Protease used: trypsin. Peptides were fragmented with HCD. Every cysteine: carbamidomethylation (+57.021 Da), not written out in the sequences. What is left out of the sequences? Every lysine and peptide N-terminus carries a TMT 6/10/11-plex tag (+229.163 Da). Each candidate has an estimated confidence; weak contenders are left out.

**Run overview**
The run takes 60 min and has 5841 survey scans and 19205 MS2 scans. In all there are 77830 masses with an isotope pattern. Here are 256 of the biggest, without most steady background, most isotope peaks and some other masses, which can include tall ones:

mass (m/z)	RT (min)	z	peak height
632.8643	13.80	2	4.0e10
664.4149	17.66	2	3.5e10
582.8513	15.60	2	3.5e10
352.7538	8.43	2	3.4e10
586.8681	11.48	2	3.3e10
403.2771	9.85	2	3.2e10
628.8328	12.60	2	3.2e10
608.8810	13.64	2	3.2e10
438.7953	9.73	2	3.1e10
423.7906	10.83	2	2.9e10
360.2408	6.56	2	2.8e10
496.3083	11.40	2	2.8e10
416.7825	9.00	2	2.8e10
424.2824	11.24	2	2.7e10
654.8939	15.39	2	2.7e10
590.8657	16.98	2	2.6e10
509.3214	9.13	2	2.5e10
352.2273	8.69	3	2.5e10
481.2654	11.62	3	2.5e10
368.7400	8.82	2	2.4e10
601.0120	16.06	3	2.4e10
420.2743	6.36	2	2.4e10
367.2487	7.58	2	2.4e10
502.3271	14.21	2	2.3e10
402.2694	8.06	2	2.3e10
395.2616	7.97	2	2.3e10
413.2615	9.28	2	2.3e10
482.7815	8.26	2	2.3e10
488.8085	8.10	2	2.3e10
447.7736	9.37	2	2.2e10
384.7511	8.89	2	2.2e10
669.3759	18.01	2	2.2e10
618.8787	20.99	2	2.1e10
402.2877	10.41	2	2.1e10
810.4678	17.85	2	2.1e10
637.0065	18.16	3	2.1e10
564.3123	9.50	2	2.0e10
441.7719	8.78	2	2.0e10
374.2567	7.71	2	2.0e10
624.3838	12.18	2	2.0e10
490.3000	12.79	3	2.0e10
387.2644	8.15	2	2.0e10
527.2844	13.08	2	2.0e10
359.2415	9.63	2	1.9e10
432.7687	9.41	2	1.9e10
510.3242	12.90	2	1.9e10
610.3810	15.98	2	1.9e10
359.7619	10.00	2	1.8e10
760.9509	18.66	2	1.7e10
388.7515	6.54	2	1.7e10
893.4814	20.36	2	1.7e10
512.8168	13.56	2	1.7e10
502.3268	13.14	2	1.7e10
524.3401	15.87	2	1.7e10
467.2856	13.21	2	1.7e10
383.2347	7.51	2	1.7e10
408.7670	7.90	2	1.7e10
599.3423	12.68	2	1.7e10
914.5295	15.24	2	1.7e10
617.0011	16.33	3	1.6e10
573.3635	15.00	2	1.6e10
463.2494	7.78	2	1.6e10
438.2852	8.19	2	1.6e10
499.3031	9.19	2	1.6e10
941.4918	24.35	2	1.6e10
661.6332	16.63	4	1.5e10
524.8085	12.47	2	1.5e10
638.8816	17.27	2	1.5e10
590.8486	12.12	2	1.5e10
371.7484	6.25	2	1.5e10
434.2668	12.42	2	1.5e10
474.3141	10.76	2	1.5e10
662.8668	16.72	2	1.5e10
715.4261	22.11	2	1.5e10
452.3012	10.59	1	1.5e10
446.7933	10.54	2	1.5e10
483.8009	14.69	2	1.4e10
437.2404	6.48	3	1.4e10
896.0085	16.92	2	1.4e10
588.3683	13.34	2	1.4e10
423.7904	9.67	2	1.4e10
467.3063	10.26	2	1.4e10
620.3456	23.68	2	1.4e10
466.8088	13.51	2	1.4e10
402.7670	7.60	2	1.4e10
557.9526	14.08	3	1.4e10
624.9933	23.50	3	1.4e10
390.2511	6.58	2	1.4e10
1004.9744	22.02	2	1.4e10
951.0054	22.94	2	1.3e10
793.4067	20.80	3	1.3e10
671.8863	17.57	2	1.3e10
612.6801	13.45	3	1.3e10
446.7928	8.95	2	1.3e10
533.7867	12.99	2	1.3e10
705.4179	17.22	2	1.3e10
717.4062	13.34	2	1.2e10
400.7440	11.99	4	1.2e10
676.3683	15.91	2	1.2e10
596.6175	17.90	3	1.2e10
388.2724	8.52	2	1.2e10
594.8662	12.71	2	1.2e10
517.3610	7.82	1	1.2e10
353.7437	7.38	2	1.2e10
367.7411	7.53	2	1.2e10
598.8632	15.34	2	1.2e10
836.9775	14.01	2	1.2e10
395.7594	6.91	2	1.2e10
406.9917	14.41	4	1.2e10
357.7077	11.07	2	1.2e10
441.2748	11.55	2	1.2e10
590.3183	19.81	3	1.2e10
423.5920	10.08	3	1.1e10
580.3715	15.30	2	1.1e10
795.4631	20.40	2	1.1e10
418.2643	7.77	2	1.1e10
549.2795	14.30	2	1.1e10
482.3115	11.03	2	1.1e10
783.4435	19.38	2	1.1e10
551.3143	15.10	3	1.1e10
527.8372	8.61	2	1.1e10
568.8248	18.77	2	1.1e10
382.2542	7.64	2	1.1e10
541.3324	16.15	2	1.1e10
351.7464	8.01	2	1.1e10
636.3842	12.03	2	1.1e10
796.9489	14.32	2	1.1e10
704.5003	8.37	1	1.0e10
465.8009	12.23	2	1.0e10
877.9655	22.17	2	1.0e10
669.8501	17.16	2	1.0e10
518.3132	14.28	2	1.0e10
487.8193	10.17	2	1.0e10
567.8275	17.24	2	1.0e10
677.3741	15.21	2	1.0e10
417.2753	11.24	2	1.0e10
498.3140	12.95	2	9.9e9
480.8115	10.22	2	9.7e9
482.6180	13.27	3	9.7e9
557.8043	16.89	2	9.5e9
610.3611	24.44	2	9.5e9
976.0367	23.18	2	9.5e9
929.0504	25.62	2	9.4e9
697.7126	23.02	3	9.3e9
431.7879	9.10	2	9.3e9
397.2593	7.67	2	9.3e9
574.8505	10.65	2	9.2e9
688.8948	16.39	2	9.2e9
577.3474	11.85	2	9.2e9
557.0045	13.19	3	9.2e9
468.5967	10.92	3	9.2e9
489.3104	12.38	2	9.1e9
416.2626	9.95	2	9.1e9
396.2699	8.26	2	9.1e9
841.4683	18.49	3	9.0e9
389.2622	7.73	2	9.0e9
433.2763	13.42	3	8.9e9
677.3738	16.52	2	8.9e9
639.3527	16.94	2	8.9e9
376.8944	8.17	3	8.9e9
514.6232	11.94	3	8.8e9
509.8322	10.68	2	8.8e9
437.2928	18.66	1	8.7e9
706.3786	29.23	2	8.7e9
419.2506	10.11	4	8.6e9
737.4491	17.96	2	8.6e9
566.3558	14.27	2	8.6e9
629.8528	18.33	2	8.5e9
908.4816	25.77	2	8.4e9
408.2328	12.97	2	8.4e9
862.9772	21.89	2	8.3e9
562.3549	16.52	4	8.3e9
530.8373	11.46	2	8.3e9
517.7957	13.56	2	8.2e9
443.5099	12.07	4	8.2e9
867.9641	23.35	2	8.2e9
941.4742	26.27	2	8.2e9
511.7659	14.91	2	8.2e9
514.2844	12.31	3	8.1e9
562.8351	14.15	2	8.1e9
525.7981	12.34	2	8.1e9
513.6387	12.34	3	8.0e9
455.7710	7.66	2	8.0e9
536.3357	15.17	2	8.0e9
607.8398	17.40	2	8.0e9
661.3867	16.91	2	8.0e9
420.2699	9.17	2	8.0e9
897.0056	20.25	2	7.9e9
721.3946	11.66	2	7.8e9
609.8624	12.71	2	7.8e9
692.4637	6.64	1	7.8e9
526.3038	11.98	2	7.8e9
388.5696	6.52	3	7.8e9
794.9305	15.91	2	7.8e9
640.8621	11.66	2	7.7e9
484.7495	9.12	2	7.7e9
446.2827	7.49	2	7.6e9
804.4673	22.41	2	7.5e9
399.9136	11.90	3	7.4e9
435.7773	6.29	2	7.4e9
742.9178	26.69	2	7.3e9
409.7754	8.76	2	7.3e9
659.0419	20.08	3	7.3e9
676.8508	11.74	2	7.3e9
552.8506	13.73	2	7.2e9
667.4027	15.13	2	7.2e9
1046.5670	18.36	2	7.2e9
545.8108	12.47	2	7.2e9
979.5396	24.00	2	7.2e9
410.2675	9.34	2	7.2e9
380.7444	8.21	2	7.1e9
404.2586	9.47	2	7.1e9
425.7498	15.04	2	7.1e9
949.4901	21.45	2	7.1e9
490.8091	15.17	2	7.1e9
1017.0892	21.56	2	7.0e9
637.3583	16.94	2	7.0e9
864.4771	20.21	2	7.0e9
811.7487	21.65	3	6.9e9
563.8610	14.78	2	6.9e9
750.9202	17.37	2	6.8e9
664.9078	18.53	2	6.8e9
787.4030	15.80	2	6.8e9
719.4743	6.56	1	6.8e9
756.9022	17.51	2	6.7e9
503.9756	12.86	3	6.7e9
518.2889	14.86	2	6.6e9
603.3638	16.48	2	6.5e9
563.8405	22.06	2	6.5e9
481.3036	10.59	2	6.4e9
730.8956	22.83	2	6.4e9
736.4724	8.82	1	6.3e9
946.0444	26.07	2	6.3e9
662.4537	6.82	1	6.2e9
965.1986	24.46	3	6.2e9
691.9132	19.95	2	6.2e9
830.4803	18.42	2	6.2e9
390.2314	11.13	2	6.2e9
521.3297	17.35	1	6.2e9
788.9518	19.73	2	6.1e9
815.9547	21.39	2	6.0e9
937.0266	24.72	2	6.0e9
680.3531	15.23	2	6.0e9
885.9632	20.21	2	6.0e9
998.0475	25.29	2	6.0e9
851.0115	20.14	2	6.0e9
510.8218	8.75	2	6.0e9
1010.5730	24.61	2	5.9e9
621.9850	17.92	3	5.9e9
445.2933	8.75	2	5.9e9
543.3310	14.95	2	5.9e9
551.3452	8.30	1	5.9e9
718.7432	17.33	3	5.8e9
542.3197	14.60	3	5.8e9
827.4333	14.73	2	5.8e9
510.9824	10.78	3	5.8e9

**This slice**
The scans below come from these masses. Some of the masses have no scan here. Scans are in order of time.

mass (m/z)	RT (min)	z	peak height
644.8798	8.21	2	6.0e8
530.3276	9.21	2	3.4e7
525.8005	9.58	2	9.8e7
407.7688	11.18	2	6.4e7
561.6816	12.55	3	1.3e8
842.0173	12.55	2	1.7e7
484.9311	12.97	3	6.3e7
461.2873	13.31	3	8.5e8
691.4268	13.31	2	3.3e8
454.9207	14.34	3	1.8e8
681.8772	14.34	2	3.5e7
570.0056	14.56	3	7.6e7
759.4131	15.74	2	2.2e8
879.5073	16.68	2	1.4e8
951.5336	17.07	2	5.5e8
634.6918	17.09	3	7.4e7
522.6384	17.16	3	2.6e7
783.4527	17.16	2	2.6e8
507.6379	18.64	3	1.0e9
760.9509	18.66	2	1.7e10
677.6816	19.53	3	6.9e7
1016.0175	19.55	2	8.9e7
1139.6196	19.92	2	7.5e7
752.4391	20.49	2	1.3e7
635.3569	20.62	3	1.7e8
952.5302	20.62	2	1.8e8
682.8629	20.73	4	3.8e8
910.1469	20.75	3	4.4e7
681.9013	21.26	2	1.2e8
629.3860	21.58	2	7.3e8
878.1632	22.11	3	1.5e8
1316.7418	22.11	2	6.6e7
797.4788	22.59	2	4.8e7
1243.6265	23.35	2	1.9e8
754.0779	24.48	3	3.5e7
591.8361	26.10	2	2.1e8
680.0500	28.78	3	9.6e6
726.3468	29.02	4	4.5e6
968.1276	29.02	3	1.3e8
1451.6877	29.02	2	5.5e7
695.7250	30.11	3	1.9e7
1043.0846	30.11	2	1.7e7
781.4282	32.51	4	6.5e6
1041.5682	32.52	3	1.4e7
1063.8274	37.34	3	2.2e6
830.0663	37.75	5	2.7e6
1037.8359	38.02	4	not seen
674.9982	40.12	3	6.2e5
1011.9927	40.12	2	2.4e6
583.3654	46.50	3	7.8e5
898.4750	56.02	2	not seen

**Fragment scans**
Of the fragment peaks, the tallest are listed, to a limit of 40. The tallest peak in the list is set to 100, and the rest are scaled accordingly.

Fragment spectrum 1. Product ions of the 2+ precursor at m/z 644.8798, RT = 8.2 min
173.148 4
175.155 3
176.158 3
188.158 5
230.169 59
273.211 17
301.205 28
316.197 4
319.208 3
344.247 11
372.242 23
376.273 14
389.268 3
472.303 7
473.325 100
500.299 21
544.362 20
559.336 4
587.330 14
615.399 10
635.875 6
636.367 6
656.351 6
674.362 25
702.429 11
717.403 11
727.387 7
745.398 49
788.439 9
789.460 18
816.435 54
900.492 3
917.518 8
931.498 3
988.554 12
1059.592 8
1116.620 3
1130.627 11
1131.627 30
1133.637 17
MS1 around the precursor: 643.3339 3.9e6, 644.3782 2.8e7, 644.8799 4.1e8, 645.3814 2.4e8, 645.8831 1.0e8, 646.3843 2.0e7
Putative peptide: AAQSSAAPK
Reliability: 99%
Other contenders: none close
Peak assignments: {"y1": 376.27, "y2": 473.33, "y3": 544.36, "y4": 615.40, "y5": 702.43, "y6": 789.46, "y7": 917.52, "y8": 988.55, "b1": 301.21, "b2": 372.24, "b3": 500.30, "b4": 587.33, "b5": 674.36, "b6": 745.40, "b7": 816.44, "y7-NH3": 900.49, "b5-H2O": 656.35, "b6-H2O": 727.39, "a1": 273.21, "a2": 344.25, "a3": 472.30, "a4": 559.34, "a6": 717.40, "a7": 788.44, "prec-H2O 2+": 635.88, "prec-NH3 2+": 636.37, "intact tag": 230.17}

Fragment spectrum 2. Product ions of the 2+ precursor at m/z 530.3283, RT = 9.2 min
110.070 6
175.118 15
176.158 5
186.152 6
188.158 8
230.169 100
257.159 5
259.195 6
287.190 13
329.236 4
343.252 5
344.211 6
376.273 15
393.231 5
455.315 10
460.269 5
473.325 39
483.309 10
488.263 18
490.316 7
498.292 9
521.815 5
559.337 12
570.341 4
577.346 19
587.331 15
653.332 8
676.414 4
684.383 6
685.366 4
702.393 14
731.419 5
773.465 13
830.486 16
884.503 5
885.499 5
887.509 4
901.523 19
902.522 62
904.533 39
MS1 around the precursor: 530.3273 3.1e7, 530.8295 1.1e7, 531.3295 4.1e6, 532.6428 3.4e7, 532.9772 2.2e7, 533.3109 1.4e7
Putative peptide: VSGGGPK
Reliability: 85%
Other contenders: anything else (15%)
Peak assignments: {"y1": 376.27, "y2": 473.33, "y6": 731.42, "b1": 329.24, "b5": 587.33, "b6": 684.38, "y2-H2O": 455.32, "y4-NH3": 570.34, "a5": 559.34, "prec-NH3 2+": 521.82, "intact tag": 230.17}

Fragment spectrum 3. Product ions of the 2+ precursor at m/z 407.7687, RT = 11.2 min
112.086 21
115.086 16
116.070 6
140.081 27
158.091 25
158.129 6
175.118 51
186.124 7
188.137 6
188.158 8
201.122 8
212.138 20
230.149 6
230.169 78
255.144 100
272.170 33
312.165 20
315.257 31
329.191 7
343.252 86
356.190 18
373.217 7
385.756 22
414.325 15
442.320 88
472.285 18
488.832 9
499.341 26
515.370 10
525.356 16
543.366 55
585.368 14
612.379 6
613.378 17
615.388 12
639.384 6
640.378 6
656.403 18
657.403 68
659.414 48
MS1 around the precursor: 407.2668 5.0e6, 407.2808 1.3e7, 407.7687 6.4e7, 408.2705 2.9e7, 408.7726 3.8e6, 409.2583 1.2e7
Putative peptide: no reliable match

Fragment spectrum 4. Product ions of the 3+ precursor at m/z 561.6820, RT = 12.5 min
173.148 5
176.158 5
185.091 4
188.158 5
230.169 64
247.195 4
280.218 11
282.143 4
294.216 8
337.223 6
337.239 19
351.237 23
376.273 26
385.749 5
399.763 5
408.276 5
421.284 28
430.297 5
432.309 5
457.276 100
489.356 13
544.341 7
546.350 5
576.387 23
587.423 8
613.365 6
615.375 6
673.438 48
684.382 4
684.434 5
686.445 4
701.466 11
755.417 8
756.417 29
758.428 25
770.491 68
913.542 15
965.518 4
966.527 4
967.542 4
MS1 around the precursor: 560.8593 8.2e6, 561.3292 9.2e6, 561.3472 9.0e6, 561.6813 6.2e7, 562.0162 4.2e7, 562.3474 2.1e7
Putative peptide: KNPDPPSLK
Reliability: 99%
Other contenders: none close
Peak assignments: {"y1": 376.27, "y2": 489.36, "y3": 576.39, "y4": 673.44, "y4 2+": 337.22, "y5": 770.49, "y5 2+": 385.75, "b1": 587.42, "b1 2+": 294.22, "b2": 701.47, "b2 2+": 351.24, "b3 2+": 399.76, "b4": 913.54, "b4 2+": 457.28, "b2-NH3": 684.43, "internal-PS": 185.09, "internal-PPS": 282.14, "intact tag": 230.17}

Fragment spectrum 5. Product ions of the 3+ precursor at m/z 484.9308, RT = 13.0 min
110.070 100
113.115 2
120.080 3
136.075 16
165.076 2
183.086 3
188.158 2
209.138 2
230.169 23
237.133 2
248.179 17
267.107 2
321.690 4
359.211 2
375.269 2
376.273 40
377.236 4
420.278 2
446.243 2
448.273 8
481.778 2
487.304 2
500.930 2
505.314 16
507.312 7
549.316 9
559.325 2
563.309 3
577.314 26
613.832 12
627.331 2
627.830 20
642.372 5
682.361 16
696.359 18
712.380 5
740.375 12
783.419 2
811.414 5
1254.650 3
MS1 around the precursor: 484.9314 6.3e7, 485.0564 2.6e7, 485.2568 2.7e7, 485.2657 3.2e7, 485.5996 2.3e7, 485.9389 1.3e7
Putative peptide: FAEYAHEK
Reliability: 99%
Other contenders: none close
Peak assignments: {"y1": 376.27, "y2": 505.31, "y3": 642.37, "y3 2+": 321.69, "b1": 377.24, "b2": 448.27, "b3": 577.31, "b4": 740.38, "b5": 811.41, "y2-H2O": 487.30, "a2": 420.28, "a3": 549.32, "a4": 712.38, "a5": 783.42, "internal-HE": 267.11, "H immonium": 110.07, "F immonium": 120.08, "Y immonium": 136.08, "intact tag": 230.17}

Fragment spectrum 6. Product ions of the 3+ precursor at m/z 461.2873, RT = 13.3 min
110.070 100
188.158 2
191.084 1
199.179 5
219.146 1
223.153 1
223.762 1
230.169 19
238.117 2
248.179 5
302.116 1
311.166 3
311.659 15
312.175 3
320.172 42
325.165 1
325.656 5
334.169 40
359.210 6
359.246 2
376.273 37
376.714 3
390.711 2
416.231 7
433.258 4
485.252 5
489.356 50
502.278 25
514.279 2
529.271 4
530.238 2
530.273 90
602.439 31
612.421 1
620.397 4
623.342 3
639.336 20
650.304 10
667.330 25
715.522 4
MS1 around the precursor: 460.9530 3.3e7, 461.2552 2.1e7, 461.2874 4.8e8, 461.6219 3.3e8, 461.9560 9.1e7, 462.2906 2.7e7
Putative peptide: EGNHLILK
Reliability: 99%
Other contenders: none close
Peak assignments: {"y1": 376.27, "y2": 489.36, "y3": 602.44, "y4": 715.52, "b1": 359.21, "b2": 416.23, "b3": 530.27, "b4": 667.33, "b4 2+": 334.17, "b5 2+": 390.71, "y1-NH3": 359.25, "b4-NH3": 650.30, "b4-H2O 2+": 325.17, "b4-NH3 2+": 325.66, "a3": 502.28, "a4": 639.34, "H immonium": 110.07, "intact tag": 230.17}

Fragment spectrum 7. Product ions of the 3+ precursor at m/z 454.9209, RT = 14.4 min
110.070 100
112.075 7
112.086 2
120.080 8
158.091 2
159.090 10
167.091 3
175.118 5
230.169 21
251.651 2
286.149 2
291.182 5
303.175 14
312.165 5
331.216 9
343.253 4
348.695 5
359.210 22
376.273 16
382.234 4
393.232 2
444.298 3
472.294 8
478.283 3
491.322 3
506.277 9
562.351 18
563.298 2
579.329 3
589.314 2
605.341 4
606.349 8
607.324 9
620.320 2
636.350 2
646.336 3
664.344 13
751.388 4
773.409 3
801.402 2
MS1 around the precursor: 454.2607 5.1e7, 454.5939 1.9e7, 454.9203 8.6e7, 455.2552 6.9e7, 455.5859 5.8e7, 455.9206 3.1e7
Putative peptide: EFTGHWK
Reliability: 99%
Other contenders: none close
Peak assignments: {"y1": 376.27, "y2": 562.35, "b1": 359.21, "b2": 506.28, "b3": 607.32, "b4": 664.34, "b5": 801.40, "b3-H2O": 589.31, "b4-H2O": 646.34, "a1": 331.22, "a2": 478.28, "a3": 579.33, "a4": 636.35, "a5": 773.41, "H immonium": 110.07, "F immonium": 120.08, "W immonium": 159.09, "intact tag": 230.17}

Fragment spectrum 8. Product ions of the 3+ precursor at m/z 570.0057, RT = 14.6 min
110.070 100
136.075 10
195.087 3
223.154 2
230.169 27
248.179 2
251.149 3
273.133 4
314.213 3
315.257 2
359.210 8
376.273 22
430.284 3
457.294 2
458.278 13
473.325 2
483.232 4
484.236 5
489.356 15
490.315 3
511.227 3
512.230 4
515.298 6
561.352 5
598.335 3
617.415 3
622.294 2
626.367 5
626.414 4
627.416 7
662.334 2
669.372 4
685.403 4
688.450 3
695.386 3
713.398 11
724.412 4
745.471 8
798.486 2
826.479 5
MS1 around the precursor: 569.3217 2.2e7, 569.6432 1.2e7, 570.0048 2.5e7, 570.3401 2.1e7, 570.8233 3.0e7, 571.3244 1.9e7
Putative peptide: EVPASLHGAQLK
Reliability: 99%
Other contenders: none close
Peak assignments: {"y1": 376.27, "y2": 489.36, "y3": 617.42, "y4": 688.45, "y5": 745.47, "b1": 359.21, "b2": 458.28, "b4": 626.37, "b5": 713.40, "b6": 826.48, "b5-H2O": 695.39, "a2": 430.28, "a5": 685.40, "a6": 798.49, "internal-HG": 195.09, "internal-LH-CO": 223.15, "internal-LH": 251.15, "H immonium": 110.07, "intact tag": 230.17}

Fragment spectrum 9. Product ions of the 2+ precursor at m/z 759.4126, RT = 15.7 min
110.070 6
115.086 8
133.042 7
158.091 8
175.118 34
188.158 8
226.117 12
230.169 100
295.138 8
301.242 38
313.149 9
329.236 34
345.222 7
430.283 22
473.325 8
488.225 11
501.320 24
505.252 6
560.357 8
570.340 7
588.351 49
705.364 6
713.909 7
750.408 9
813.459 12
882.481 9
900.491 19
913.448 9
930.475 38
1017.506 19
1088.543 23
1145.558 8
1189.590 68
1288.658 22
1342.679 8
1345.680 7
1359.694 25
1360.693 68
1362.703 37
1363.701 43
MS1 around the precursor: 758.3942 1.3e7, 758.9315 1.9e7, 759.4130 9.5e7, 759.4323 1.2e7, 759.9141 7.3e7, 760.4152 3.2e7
Putative peptide: VTASPQSLCGLR
Reliability: 99%
Other contenders: none close
Peak assignments: {"y1": 175.12, "y3": 345.22, "y4": 505.25, "y6": 705.36, "y8": 930.48, "y9": 1017.51, "y10": 1088.54, "y11": 1189.59, "b1": 329.24, "b2": 430.28, "b3": 501.32, "b4": 588.35, "b6": 813.46, "b7": 900.49, "y1-NH3": 158.09, "y4-NH3": 488.23, "y8-NH3": 913.45, "b4-H2O": 570.34, "b7-H2O": 882.48, "a1": 301.24, "a3": 473.33, "a4": 560.36, "prec-H2O 2+": 750.41, "internal-PQ": 226.12, "internal-SPQ-H2O": 295.14, "internal-SPQ": 313.15, "C(cam) immonium": 133.04, "intact tag": 230.17}

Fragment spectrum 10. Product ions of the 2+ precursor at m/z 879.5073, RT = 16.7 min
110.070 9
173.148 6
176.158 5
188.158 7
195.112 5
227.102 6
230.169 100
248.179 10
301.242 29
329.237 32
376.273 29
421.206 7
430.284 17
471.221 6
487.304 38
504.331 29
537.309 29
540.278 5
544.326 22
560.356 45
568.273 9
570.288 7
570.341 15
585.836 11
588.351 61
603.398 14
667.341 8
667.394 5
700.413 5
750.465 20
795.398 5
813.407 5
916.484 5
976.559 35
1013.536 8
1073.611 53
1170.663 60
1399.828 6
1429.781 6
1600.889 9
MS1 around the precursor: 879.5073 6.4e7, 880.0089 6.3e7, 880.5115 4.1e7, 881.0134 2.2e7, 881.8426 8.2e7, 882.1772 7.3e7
Putative peptide: VTGTPPPEFVQK
Reliability: 99%
Other contenders: none close
Peak assignments: {"y1": 376.27, "y2": 504.33, "y3": 603.40, "y4": 750.47, "y6": 976.56, "y7": 1073.61, "y7 2+": 537.31, "y8": 1170.66, "y8 2+": 585.84, "y11": 1429.78, "b1": 329.24, "b2": 430.28, "b3": 487.30, "b4": 588.35, "b4-H2O": 570.34, "b5-H2O": 667.39, "a1": 301.24, "a4": 560.36, "internal-PP": 195.11, "internal-PE": 227.10, "internal-PPPE": 421.21, "internal-PPEF": 471.22, "internal-PPPEF": 568.27, "internal-PPEFV": 570.29, "internal-PPPEFV": 667.34, "intact tag": 230.17}

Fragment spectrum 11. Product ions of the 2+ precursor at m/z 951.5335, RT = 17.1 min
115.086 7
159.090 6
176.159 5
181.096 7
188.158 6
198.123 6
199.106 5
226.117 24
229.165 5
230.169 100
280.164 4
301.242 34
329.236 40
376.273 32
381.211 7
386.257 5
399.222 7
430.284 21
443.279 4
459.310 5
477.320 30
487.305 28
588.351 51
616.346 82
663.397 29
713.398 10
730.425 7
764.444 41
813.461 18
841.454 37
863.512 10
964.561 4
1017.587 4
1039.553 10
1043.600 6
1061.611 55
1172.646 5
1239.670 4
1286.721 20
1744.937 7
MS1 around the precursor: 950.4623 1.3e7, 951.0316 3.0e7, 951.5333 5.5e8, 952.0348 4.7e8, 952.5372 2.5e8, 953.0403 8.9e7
Putative peptide: VTGEPQPTVTWTK
Reliability: 99%
Other contenders: none close
Peak assignments: {"y1": 376.27, "y2": 477.32, "y3": 663.40, "y4": 764.44, "y5": 863.51, "y6": 964.56, "y7": 1061.61, "y9": 1286.72, "b1": 329.24, "b2": 430.28, "b3": 487.31, "b4": 616.35, "b5": 713.40, "b6": 841.45, "b8": 1039.55, "b10": 1239.67, "y7-H2O": 1043.60, "y8-NH3": 1172.65, "a1": 301.24, "a3": 459.31, "a4": 588.35, "a6": 813.46, "internal-PT-H2O": 181.10, "internal-PQ-CO": 198.12, "internal-PT": 199.11, "internal-PQ": 226.12, "internal-PTVT": 399.22, "W immonium": 159.09, "intact tag": 230.17}

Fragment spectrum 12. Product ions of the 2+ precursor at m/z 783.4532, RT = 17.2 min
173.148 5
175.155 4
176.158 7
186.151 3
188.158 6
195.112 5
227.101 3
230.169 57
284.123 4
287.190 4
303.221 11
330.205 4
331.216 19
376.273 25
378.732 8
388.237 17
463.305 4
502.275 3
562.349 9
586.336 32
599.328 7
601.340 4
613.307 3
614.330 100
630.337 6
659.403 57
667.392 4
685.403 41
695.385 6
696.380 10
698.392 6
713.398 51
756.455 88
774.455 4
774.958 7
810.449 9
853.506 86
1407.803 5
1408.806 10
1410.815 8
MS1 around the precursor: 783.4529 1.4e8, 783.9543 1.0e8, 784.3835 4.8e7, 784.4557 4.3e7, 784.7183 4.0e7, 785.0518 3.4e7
Putative peptide: TGPEVPPPWK
Reliability: 99%
Other contenders: none close
Peak assignments: {"y1": 376.27, "y2": 562.35, "y3": 659.40, "y4": 756.46, "y5": 853.51, "b1": 331.22, "b2": 388.24, "b4": 614.33, "b5": 713.40, "b6": 810.45, "b5-H2O": 695.39, "a1": 303.22, "a4": 586.34, "a5": 685.40, "internal-PP": 195.11, "internal-PE": 227.10, "internal-GPE": 284.12, "intact tag": 230.17}

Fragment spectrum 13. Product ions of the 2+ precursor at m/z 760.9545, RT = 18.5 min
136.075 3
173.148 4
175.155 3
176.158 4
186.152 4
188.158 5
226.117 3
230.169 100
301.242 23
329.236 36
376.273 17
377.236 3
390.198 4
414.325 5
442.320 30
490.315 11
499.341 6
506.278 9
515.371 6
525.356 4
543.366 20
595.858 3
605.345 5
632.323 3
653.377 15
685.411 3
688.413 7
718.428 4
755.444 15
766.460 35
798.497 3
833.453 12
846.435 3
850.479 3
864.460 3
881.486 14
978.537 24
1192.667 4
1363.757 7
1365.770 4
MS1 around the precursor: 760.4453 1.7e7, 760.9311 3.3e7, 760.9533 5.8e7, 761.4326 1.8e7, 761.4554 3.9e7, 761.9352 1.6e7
Putative peptide: VLTPDLYNK
Reliability: 99%
Other contenders: none close
Peak assignments: {"y1": 376.27, "y2": 490.32, "y3": 653.38, "y4": 766.46, "y5": 881.49, "y6": 978.54, "y8": 1192.67, "b1": 329.24, "b2": 442.32, "b3": 543.37, "b5": 755.44, "y5-NH3": 864.46, "b3-H2O": 525.36, "a1": 301.24, "a2": 414.33, "a3": 515.37, "Y immonium": 136.08, "intact tag": 230.17}

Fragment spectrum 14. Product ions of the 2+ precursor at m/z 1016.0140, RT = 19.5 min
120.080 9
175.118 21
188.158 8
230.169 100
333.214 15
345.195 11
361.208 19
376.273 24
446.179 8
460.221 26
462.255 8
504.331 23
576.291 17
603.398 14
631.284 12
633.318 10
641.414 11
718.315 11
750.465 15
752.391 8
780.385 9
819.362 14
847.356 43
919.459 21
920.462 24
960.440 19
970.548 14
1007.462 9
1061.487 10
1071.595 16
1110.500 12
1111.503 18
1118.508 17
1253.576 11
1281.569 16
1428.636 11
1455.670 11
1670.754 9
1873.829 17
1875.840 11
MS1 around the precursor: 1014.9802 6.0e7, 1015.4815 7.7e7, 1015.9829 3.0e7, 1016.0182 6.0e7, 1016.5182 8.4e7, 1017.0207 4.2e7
Putative peptide: DDGNSEITGYFVQK
Reliability: 99%
Other contenders: none close
Peak assignments: {"y1": 376.27, "y2": 504.33, "y3": 603.40, "y4": 750.47, "y6": 970.55, "y7": 1071.60, "b1": 345.20, "b2": 460.22, "b4": 631.28, "b5": 718.32, "b6": 847.36, "b7": 960.44, "b8": 1061.49, "b9": 1118.51, "b10": 1281.57, "b11": 1428.64, "a6": 819.36, "a10": 1253.58, "F immonium": 120.08, "intact tag": 230.17}

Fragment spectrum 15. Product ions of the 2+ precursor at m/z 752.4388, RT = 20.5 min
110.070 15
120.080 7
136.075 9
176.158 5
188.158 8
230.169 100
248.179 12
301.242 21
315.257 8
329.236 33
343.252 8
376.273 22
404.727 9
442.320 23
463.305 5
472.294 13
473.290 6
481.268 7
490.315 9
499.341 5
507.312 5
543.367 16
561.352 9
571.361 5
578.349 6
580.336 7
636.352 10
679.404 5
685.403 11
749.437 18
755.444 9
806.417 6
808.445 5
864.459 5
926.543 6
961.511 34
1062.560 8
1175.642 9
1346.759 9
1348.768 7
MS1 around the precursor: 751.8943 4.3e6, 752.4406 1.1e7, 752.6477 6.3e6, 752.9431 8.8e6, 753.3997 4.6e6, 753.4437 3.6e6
Compared with scan 13, this peptide measures about 17.03 Da lighter. Shared peaks include scan 13's b1, b2, b3, b5 and y1. Shifted by that mass: scan 13's y2 to 473.29, y3 to 636.35, y4 to 749.44, y5 to 864.46, y6 to 961.51.
Putative peptide: VLTPDLYN[-17.0265]K
Reliability: 65%
Other contenders: anything else (35%)
Peak assignments: {"y1": 376.27, "y2": 473.29, "y3": 636.35, "y4": 749.44, "y5": 864.46, "y6": 961.51, "y7": 1062.56, "y8": 1175.64, "b1": 329.24, "b2": 442.32, "b3": 543.37, "b5": 755.44, "a1": 301.24, "Y immonium": 136.08, "intact tag": 230.17}

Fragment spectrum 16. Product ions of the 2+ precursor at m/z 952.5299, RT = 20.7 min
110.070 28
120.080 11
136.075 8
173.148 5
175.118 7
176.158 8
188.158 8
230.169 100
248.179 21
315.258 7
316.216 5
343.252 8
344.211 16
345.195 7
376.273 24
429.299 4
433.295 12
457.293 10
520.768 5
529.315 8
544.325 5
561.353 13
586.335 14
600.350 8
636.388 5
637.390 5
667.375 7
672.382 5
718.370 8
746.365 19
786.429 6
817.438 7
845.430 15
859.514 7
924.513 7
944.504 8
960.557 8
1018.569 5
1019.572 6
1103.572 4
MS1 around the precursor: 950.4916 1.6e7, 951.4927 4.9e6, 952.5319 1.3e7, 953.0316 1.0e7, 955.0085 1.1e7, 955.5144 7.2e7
Putative peptide: NLECVVTGLQQGK
Reliability: 99%
Other contenders: none close
Peak assignments: {"y1": 376.27, "y2": 433.30, "y3": 561.35, "y6": 859.51, "y7": 960.56, "b1": 344.21, "b2": 457.29, "b3": 586.34, "b4": 746.37, "b5": 845.43, "b6": 944.50, "y3-NH3": 544.33, "y4-NH3": 672.38, "a1": 316.22, "a2": 429.30, "a4": 718.37, "a5": 817.44, "intact tag": 230.17}

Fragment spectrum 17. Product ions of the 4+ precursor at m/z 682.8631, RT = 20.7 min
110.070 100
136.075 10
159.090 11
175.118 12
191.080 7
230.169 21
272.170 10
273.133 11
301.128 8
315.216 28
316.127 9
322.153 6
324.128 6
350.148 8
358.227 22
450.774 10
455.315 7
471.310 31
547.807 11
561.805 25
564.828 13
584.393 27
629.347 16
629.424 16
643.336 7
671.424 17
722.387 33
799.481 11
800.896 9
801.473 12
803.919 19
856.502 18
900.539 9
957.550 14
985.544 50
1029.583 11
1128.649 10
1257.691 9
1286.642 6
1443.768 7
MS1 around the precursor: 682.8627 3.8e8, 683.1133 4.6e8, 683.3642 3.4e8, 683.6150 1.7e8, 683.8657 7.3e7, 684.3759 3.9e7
Putative peptide: QLLSQGEHYWEVEVGDKPR
Reliability: 99%
Other contenders: none close
Peak assignments: {"y1": 175.12, "y2": 272.17, "y3": 629.42, "y3 2+": 315.22, "y5": 801.47, "y6": 900.54, "y6 2+": 450.77, "y7": 1029.58, "y8": 1128.65, "y8 2+": 564.83, "y9": 1257.69, "y9 2+": 629.35, "y10": 1443.77, "y10 2+": 722.39, "y11 2+": 803.92, "b1": 358.23, "b2": 471.31, "b3": 584.39, "b4": 671.42, "b5": 799.48, "b6": 856.50, "b7": 985.54, "b8 2+": 561.81, "b9 2+": 643.34, "b11 2+": 800.90, "a7": 957.55, "internal-HY-CO": 273.13, "internal-HY": 301.13, "internal-WE": 316.13, "internal-YW-CO": 322.15, "internal-GEH": 324.13, "internal-YW": 350.15, "internal-KP": 455.32, "H immonium": 110.07, "Y immonium": 136.08, "W immonium": 159.09, "intact tag": 230.17}

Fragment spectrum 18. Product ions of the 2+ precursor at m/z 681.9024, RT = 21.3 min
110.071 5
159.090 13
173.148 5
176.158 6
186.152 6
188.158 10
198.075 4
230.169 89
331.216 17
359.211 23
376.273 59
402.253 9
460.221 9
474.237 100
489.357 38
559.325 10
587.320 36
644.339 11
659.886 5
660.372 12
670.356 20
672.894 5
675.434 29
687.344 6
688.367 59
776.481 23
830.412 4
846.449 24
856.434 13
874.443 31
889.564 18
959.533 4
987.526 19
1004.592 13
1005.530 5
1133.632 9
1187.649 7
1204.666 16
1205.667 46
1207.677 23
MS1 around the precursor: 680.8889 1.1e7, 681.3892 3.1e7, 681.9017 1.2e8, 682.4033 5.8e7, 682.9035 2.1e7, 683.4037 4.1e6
Putative peptide: EDLTWLK
Reliability: 99%
Other contenders: none close
Peak assignments: {"y1": 376.27, "y2": 489.36, "y3": 675.43, "y4": 776.48, "y5": 889.56, "y6": 1004.59, "b1": 359.21, "b2": 474.24, "b3": 587.32, "b4": 688.37, "b5": 874.44, "b6": 987.53, "b4-H2O": 670.36, "b5-H2O": 856.43, "a1": 331.22, "a3": 559.33, "a4": 660.37, "a5": 846.45, "a6": 959.53, "prec-H2O 2+": 672.89, "W immonium": 159.09, "intact tag": 230.17}

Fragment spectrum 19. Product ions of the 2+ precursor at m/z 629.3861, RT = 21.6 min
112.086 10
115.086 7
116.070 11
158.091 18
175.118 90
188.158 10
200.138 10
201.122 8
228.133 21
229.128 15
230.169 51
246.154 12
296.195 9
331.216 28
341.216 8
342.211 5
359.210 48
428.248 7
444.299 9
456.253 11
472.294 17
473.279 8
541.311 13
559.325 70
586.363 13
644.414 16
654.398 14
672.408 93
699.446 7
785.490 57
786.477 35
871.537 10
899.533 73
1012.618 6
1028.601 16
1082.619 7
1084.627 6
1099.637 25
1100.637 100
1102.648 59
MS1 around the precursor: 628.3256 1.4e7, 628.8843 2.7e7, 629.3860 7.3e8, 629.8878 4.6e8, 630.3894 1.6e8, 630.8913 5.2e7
Putative peptide: EISILNIAR
Reliability: 99%
Other contenders: none close
Peak assignments: {"y1": 175.12, "y2": 246.15, "y4": 473.28, "y5": 586.36, "y6": 699.45, "y7": 786.48, "b1": 359.21, "b2": 472.29, "b3": 559.33, "b4": 672.41, "b5": 785.49, "b6": 899.53, "b7": 1012.62, "y1-NH3": 158.09, "y2-NH3": 229.13, "y3-NH3": 342.21, "y4-NH3": 456.25, "b3-H2O": 541.31, "b4-H2O": 654.40, "a1": 331.22, "a2": 444.30, "a4": 644.41, "a6": 871.54, "internal-LN-CO": 200.14, "internal-IS": 201.12, "internal-LN": 228.13, "internal-ILN": 341.22, "internal-SILN": 428.25, "R-NH3 immonium": 112.09, "intact tag": 230.17}

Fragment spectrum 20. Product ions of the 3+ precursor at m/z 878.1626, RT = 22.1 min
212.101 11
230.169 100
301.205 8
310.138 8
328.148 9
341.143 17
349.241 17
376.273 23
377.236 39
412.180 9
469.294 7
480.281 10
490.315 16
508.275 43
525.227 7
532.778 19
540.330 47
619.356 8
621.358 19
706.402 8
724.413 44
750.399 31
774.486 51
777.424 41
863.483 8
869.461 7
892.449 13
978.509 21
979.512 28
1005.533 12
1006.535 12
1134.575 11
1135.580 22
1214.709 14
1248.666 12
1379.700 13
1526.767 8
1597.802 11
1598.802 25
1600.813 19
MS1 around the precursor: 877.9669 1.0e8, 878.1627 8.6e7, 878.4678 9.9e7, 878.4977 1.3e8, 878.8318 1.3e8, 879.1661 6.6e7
Putative peptide: APAAPSPNEALVAPTEIPTSLK
Reliability: 90%
Other contenders: none close
Peak assignments: {"y1": 376.27, "y5": 774.49, "y9": 1214.71, "b1": 301.21, "b3": 469.29, "b4": 540.33, "b6": 724.41, "b10": 1135.58, "b11": 1248.67, "b6-H2O": 706.40, "internal-PTE-H2O": 310.14, "internal-PTE": 328.15, "internal-PNE": 341.14, "internal-PNEA": 412.18, "internal-PSPNE": 525.23, "intact tag": 230.17}
Probably co-isolated: FMIELDGTENK, charge 2, m/z 877.97; its peaks: y2 490.32, b2 508.28, y3 619.36, b3 621.36, b4 750.40, y5 777.42, b5 863.48, y6 892.45, b6 978.51, y7 1005.53, y8 1134.58

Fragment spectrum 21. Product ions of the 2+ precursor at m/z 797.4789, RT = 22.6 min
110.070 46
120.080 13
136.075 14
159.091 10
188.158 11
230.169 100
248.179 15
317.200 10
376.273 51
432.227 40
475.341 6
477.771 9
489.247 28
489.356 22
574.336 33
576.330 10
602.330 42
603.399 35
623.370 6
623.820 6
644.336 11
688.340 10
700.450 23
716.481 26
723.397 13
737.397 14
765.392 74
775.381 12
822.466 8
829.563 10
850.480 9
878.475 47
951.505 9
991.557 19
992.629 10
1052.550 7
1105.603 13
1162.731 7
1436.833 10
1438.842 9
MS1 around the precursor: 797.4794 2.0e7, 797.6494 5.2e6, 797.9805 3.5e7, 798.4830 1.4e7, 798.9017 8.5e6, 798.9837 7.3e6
Putative peptide: SDGIYIINLK
Reliability: 99%
Other contenders: none close
Peak assignments: {"y1": 376.27, "y2": 489.36, "y3": 603.40, "y4": 716.48, "y5": 829.56, "y6": 992.63, "y8": 1162.73, "b1": 317.20, "b2": 432.23, "b3": 489.25, "b4": 602.33, "b5": 765.39, "b6": 878.48, "b7": 991.56, "b8": 1105.60, "a4": 574.34, "a5": 737.40, "a6": 850.48, "Y immonium": 136.08, "intact tag": 230.17}

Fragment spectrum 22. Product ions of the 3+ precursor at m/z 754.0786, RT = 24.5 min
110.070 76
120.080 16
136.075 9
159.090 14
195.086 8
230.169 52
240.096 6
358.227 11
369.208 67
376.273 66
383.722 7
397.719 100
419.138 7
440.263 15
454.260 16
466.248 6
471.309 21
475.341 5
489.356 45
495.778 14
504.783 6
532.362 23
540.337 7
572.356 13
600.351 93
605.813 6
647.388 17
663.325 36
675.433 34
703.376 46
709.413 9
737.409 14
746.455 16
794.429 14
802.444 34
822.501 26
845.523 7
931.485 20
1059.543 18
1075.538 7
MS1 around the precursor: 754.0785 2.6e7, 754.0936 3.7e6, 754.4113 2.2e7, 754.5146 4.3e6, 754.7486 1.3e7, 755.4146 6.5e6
Putative peptide: GALEHGITSDDIFWLK
Reliability: 99%
Other contenders: none close
Peak assignments: {"y1": 376.27, "y2": 489.36, "y3": 675.43, "y4": 822.50, "b2": 358.23, "b3": 471.31, "b4": 600.35, "b5": 737.41, "b5 2+": 369.21, "b6": 794.43, "b6 2+": 397.72, "b7 2+": 454.26, "b8 2+": 504.78, "b10 2+": 605.81, "b11 2+": 663.33, "b8-H2O 2+": 495.78, "a4": 572.36, "a5": 709.41, "internal-HG": 195.09, "internal-TSDD": 419.14, "H immonium": 110.07, "F immonium": 120.08, "W immonium": 159.09, "intact tag": 230.17}

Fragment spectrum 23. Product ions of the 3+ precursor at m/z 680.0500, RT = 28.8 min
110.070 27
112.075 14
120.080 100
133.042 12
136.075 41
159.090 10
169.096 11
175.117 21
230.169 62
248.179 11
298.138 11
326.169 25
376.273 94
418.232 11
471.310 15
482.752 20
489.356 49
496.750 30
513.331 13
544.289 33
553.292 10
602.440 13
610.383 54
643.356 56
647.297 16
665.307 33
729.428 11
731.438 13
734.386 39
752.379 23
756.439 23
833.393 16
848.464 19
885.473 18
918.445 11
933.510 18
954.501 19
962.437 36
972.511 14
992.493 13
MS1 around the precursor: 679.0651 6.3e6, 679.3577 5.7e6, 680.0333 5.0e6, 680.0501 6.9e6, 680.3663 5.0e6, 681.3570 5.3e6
Putative peptide: DAQVLESFSETLLK
Reliability: 99%
Other contenders: none close
Peak assignments: {"y1": 376.27, "y2": 489.36, "y3": 602.44, "b3": 544.29, "b4": 643.36, "b5": 756.44, "b6": 885.47, "b7": 972.51, "b7-H2O": 954.50, "F immonium": 120.08, "intact tag": 230.17}

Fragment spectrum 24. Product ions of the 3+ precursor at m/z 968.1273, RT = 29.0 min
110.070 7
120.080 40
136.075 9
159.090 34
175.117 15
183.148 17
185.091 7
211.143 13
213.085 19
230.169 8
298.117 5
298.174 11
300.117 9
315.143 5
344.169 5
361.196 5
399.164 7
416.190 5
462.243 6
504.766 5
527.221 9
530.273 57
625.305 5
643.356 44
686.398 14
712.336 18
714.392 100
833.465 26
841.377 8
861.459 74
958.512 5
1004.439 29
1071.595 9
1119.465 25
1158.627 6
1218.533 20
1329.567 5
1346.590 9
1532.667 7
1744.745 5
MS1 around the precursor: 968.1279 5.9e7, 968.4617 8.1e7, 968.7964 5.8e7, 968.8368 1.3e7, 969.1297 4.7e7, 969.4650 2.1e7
Putative peptide: GQDLAFPLSPDWQVDYESYTWR
Reliability: 99%
Other contenders: none close
Peak assignments: {"y1": 175.12, "y2": 361.20, "y3": 462.24, "y4": 625.31, "y5": 712.34, "y6": 841.38, "y7": 1004.44, "y8": 1119.47, "y9": 1218.53, "y10": 1346.59, "y11": 1532.67, "y13": 1744.75, "b3": 530.27, "b4": 643.36, "b5": 714.39, "b6": 861.46, "b7": 958.51, "b8": 1071.60, "b9": 1158.63, "y2-NH3": 344.17, "y10-NH3": 1329.57, "a5": 686.40, "a6": 833.47, "internal-PL-CO": 183.15, "internal-SP": 185.09, "internal-PL": 211.14, "internal-PD": 213.09, "internal-PLS": 298.17, "internal-SPD": 300.12, "internal-WQ": 315.14, "internal-PDW": 399.16, "internal-PDWQ": 527.22, "F immonium": 120.08, "Y immonium": 136.08, "W immonium": 159.09, "intact tag": 230.17}

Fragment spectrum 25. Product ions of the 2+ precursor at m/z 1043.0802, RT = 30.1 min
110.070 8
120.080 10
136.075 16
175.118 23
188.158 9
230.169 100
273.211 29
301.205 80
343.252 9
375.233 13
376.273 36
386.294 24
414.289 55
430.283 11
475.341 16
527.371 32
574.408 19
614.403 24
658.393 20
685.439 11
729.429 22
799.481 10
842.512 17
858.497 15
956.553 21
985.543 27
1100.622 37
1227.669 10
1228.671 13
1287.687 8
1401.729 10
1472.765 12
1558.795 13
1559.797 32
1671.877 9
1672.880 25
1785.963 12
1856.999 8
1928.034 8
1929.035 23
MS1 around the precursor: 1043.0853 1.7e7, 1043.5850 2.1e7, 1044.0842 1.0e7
Putative peptide: AILSANADLELLQELSR
Reliability: 99%
Other contenders: none close
Peak assignments: {"y1": 175.12, "y3": 375.23, "y7": 858.50, "y9": 1100.62, "y14": 1558.80, "y15": 1671.88, "b1": 301.21, "b2": 414.29, "b3": 527.37, "b4": 614.40, "b5": 685.44, "b6": 799.48, "b8": 985.54, "b10": 1227.67, "a1": 273.21, "a2": 386.29, "intact tag": 230.17, "b10 isotope": 1228.67}

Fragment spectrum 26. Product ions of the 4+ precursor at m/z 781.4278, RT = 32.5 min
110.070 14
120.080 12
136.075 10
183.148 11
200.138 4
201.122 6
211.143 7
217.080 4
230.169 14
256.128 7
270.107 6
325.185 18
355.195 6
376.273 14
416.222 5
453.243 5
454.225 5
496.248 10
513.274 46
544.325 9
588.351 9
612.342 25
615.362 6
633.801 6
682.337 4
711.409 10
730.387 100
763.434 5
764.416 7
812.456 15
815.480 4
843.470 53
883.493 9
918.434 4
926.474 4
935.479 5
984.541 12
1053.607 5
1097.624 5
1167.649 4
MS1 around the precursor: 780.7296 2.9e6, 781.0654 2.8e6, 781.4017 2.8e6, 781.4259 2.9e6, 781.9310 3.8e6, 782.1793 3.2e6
Putative peptide: VGSAADIPINISETDLSLLTATVVPPSGR
Reliability: 99%
Other contenders: none close
Peak assignments: {"y4": 416.22, "y5": 513.27, "y6": 612.34, "y7": 711.41, "y8": 812.46, "y9": 883.49, "y10": 984.54, "y11": 1097.62, "y15 2+": 763.43, "b4": 544.33, "b5": 615.36, "b6": 730.39, "b7": 843.47, "b9": 1053.61, "b10": 1167.65, "y5-NH3": 496.25, "a7": 815.48, "internal-IP-CO": 183.15, "internal-IS": 201.12, "internal-IP": 211.14, "internal-SE": 217.08, "internal-PIN": 325.19, "intact tag": 230.17}

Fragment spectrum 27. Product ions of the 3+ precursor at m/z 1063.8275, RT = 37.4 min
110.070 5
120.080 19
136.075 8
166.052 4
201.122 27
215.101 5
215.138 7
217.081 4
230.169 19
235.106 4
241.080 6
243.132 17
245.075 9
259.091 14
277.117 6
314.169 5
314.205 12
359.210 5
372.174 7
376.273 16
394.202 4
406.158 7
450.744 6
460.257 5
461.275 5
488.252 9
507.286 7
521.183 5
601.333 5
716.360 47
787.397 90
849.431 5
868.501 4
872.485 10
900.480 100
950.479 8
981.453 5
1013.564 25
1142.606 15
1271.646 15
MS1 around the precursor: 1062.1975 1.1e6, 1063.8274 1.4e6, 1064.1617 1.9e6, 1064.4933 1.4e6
Putative peptide: EELDAIIEEVDEDGSGTIDFEEFLVM[+15.9949]
Reliability: 90%
Other contenders: none close
Peak assignments: {"y1": 166.05, "b1": 359.21, "b2": 488.25, "b3": 601.33, "b4": 716.36, "b5": 787.40, "b6": 900.48, "b7": 1013.56, "b8": 1142.61, "b9": 1271.65, "y2-CH4SO": 201.12, "y3-CH4SO": 314.21, "y4-CH4SO": 461.28, "y8-CH4SO": 981.45, "a2": 460.26, "a6": 872.49, "internal-VD": 215.10, "internal-TI": 215.14, "internal-DE-CO": 217.08, "internal-EE-H2O": 241.08, "internal-EL": 243.13, "internal-DE": 245.08, "internal-EE": 259.09, "internal-FE": 277.12, "internal-IEE": 372.17, "internal-FEE": 406.16, "internal-DFEE": 521.18, "F immonium": 120.08, "intact tag": 230.17}

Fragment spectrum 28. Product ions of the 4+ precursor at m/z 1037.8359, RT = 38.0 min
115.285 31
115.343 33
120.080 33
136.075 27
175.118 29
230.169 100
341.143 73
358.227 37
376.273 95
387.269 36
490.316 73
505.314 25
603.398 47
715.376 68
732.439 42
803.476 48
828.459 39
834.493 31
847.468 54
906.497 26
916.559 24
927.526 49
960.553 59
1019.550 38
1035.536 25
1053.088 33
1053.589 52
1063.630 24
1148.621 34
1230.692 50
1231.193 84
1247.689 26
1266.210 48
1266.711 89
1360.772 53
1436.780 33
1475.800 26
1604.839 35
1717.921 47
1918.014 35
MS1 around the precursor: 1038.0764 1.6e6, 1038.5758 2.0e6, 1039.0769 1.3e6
Putative peptide: LFVEEIPVEIIRPPQDILEAPGADVIFLAELNK selected as M+2
Reliability: 90%
Other contenders: none close
Peak assignments: {"y1": 376.27, "y3": 603.40, "y4": 732.44, "y5": 803.48, "y6": 916.56, "y7": 1063.63, "b2": 490.32, "b5": 847.47, "b6": 960.55, "b12 2+": 834.49, "b16 2+": 1053.09, "b19 2+": 1230.69, "b20 2+": 1266.21, "internal-PQD": 341.14, "F immonium": 120.08, "intact tag": 230.17, "b16 2+ isotope": 1053.59, "b19 2+ isotope": 1231.19, "b20 2+ isotope": 1266.71}

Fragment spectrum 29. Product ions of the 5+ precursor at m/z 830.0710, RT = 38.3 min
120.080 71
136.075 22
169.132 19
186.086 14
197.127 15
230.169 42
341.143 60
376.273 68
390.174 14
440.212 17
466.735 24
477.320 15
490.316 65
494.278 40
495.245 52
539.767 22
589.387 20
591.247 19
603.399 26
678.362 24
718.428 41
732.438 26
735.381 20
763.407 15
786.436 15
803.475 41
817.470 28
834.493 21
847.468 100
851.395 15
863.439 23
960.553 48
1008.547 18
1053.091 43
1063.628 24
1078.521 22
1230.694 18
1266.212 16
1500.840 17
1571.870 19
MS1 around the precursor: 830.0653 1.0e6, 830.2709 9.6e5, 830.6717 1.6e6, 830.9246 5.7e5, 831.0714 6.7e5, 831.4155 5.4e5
Putative peptide: LFVEEIPVEIIRPPQDILEAPGADVIFLAELNK
Reliability: 90%
Other contenders: none close
Peak assignments: {"y1": 376.27, "y3": 603.40, "y4": 732.44, "y5": 803.48, "y7": 1063.63, "b2": 490.32, "b3": 589.39, "b4": 718.43, "b5": 847.47, "b6": 960.55, "b12 2+": 834.49, "b16 2+": 1053.09, "b19 2+": 1230.69, "b20 2+": 1266.21, "y12-H2O": 1500.84, "internal-PV-CO": 169.13, "internal-PV": 197.13, "internal-PQD": 341.14, "internal-PGADV": 440.21, "F immonium": 120.08, "intact tag": 230.17}
Probably co-isolated: YTPSGQSGAAASESLFISNHAY, charge 3, m/z 829.73; its peaks: y3 390.17, b2 494.28, y5 591.25, b4 678.36, b5 735.38, y7 851.40, b6 863.44

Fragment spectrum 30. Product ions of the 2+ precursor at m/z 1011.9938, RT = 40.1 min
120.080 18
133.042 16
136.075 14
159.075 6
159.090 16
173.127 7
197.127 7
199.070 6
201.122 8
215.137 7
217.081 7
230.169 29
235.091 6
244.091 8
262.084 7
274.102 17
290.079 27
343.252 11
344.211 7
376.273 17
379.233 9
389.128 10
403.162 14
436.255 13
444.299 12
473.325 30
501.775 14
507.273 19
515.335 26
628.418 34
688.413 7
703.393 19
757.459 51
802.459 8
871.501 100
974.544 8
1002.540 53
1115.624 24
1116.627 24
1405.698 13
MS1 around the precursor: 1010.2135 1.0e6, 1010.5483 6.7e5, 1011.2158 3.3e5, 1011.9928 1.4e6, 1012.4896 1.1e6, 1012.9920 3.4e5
Putative peptide: ITALENMLCELVDGTD
Reliability: 99%
Other contenders: none close
Peak assignments: {"y2": 235.09, "b1": 343.25, "b2": 444.30, "b3": 515.34, "b4": 628.42, "b5": 757.46, "b6": 871.50, "b7": 1002.54, "b8": 1115.62, "y2-H2O": 217.08, "y3-H2O": 274.10, "y4-H2O": 389.13, "a7": 974.54, "internal-GT": 159.08, "internal-EN": 244.09, "internal-CE-CO": 262.08, "internal-CE": 290.08, "internal-LCE": 403.16, "C(cam) immonium": 133.04, "intact tag": 230.17, "b8 isotope": 1116.63}

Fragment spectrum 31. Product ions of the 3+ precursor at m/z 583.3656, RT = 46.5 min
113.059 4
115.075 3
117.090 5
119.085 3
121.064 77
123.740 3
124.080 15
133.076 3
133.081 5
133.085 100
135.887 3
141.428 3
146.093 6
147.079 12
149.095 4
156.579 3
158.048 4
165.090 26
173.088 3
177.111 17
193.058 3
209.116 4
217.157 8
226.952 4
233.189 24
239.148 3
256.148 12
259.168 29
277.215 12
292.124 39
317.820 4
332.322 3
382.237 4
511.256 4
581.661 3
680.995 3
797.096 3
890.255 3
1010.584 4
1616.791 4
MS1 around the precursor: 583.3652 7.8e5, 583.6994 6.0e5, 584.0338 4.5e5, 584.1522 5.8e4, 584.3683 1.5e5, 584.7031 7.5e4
Putative peptide: none found

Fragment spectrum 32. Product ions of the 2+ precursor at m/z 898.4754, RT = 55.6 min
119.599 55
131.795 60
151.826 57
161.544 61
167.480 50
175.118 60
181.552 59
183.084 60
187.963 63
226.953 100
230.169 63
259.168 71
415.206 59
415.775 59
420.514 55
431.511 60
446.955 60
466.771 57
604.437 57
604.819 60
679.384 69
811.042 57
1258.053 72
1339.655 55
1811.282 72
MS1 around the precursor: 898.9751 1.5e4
Putative peptide: unidentified

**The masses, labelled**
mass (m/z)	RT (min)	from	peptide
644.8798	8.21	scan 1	AAQSSAAPK
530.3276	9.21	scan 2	VSGGGPK
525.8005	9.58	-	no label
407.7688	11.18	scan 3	no label
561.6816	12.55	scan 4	KNPDPPSLK
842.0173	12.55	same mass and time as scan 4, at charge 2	KNPDPPSLK
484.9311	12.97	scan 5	FAEYAHEK
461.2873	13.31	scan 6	EGNHLILK
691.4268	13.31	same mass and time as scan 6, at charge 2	EGNHLILK
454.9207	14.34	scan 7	EFTGHWK
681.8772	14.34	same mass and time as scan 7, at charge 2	EFTGHWK
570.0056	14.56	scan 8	EVPASLHGAQLK
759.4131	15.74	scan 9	VTASPQSLCGLR
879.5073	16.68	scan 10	VTGTPPPEFVQK
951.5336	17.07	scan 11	VTGEPQPTVTWTK
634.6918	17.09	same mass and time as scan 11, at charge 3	VTGEPQPTVTWTK
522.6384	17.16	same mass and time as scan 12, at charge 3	TGPEVPPPWK
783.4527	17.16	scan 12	TGPEVPPPWK
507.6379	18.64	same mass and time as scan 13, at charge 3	VLTPDLYNK
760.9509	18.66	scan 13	VLTPDLYNK
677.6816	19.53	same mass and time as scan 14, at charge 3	DDGNSEITGYFVQK
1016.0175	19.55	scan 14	DDGNSEITGYFVQK
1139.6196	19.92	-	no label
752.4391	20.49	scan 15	VLTPDLYN[-17.0265]K (uncertain)
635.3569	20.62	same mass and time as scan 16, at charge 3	NLECVVTGLQQGK
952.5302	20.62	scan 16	NLECVVTGLQQGK
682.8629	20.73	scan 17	QLLSQGEHYWEVEVGDKPR
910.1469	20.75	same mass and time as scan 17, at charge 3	QLLSQGEHYWEVEVGDKPR
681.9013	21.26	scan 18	EDLTWLK
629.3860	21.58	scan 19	EISILNIAR
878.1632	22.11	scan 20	APAAPSPNEALVAPTEIPTSLK
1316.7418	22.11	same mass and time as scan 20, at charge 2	APAAPSPNEALVAPTEIPTSLK
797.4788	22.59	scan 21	SDGIYIINLK
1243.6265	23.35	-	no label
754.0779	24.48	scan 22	GALEHGITSDDIFWLK
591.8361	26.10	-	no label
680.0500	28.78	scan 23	DAQVLESFSETLLK
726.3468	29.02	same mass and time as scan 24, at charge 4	GQDLAFPLSPDWQVDYESYTWR
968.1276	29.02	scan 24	GQDLAFPLSPDWQVDYESYTWR
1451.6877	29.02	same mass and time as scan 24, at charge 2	GQDLAFPLSPDWQVDYESYTWR
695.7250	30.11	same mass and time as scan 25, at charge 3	AILSANADLELLQELSR
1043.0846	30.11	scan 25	AILSANADLELLQELSR
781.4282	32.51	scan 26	VGSAADIPINISETDLSLLTATVVPPSGR
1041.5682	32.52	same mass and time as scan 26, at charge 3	VGSAADIPINISETDLSLLTATVVPPSGR
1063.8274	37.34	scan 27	EELDAIIEEVDEDGSGTIDFEEFLVM[+15.9949]
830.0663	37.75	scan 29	LFVEEIPVEIIRPPQDILEAPGADVIFLAELNK
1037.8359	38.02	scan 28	LFVEEIPVEIIRPPQDILEAPGADVIFLAELNK selected as M+2
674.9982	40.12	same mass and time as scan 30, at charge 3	ITALENMLCELVDGTD
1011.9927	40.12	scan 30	ITALENMLCELVDGTD
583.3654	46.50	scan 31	no label
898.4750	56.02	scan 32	no label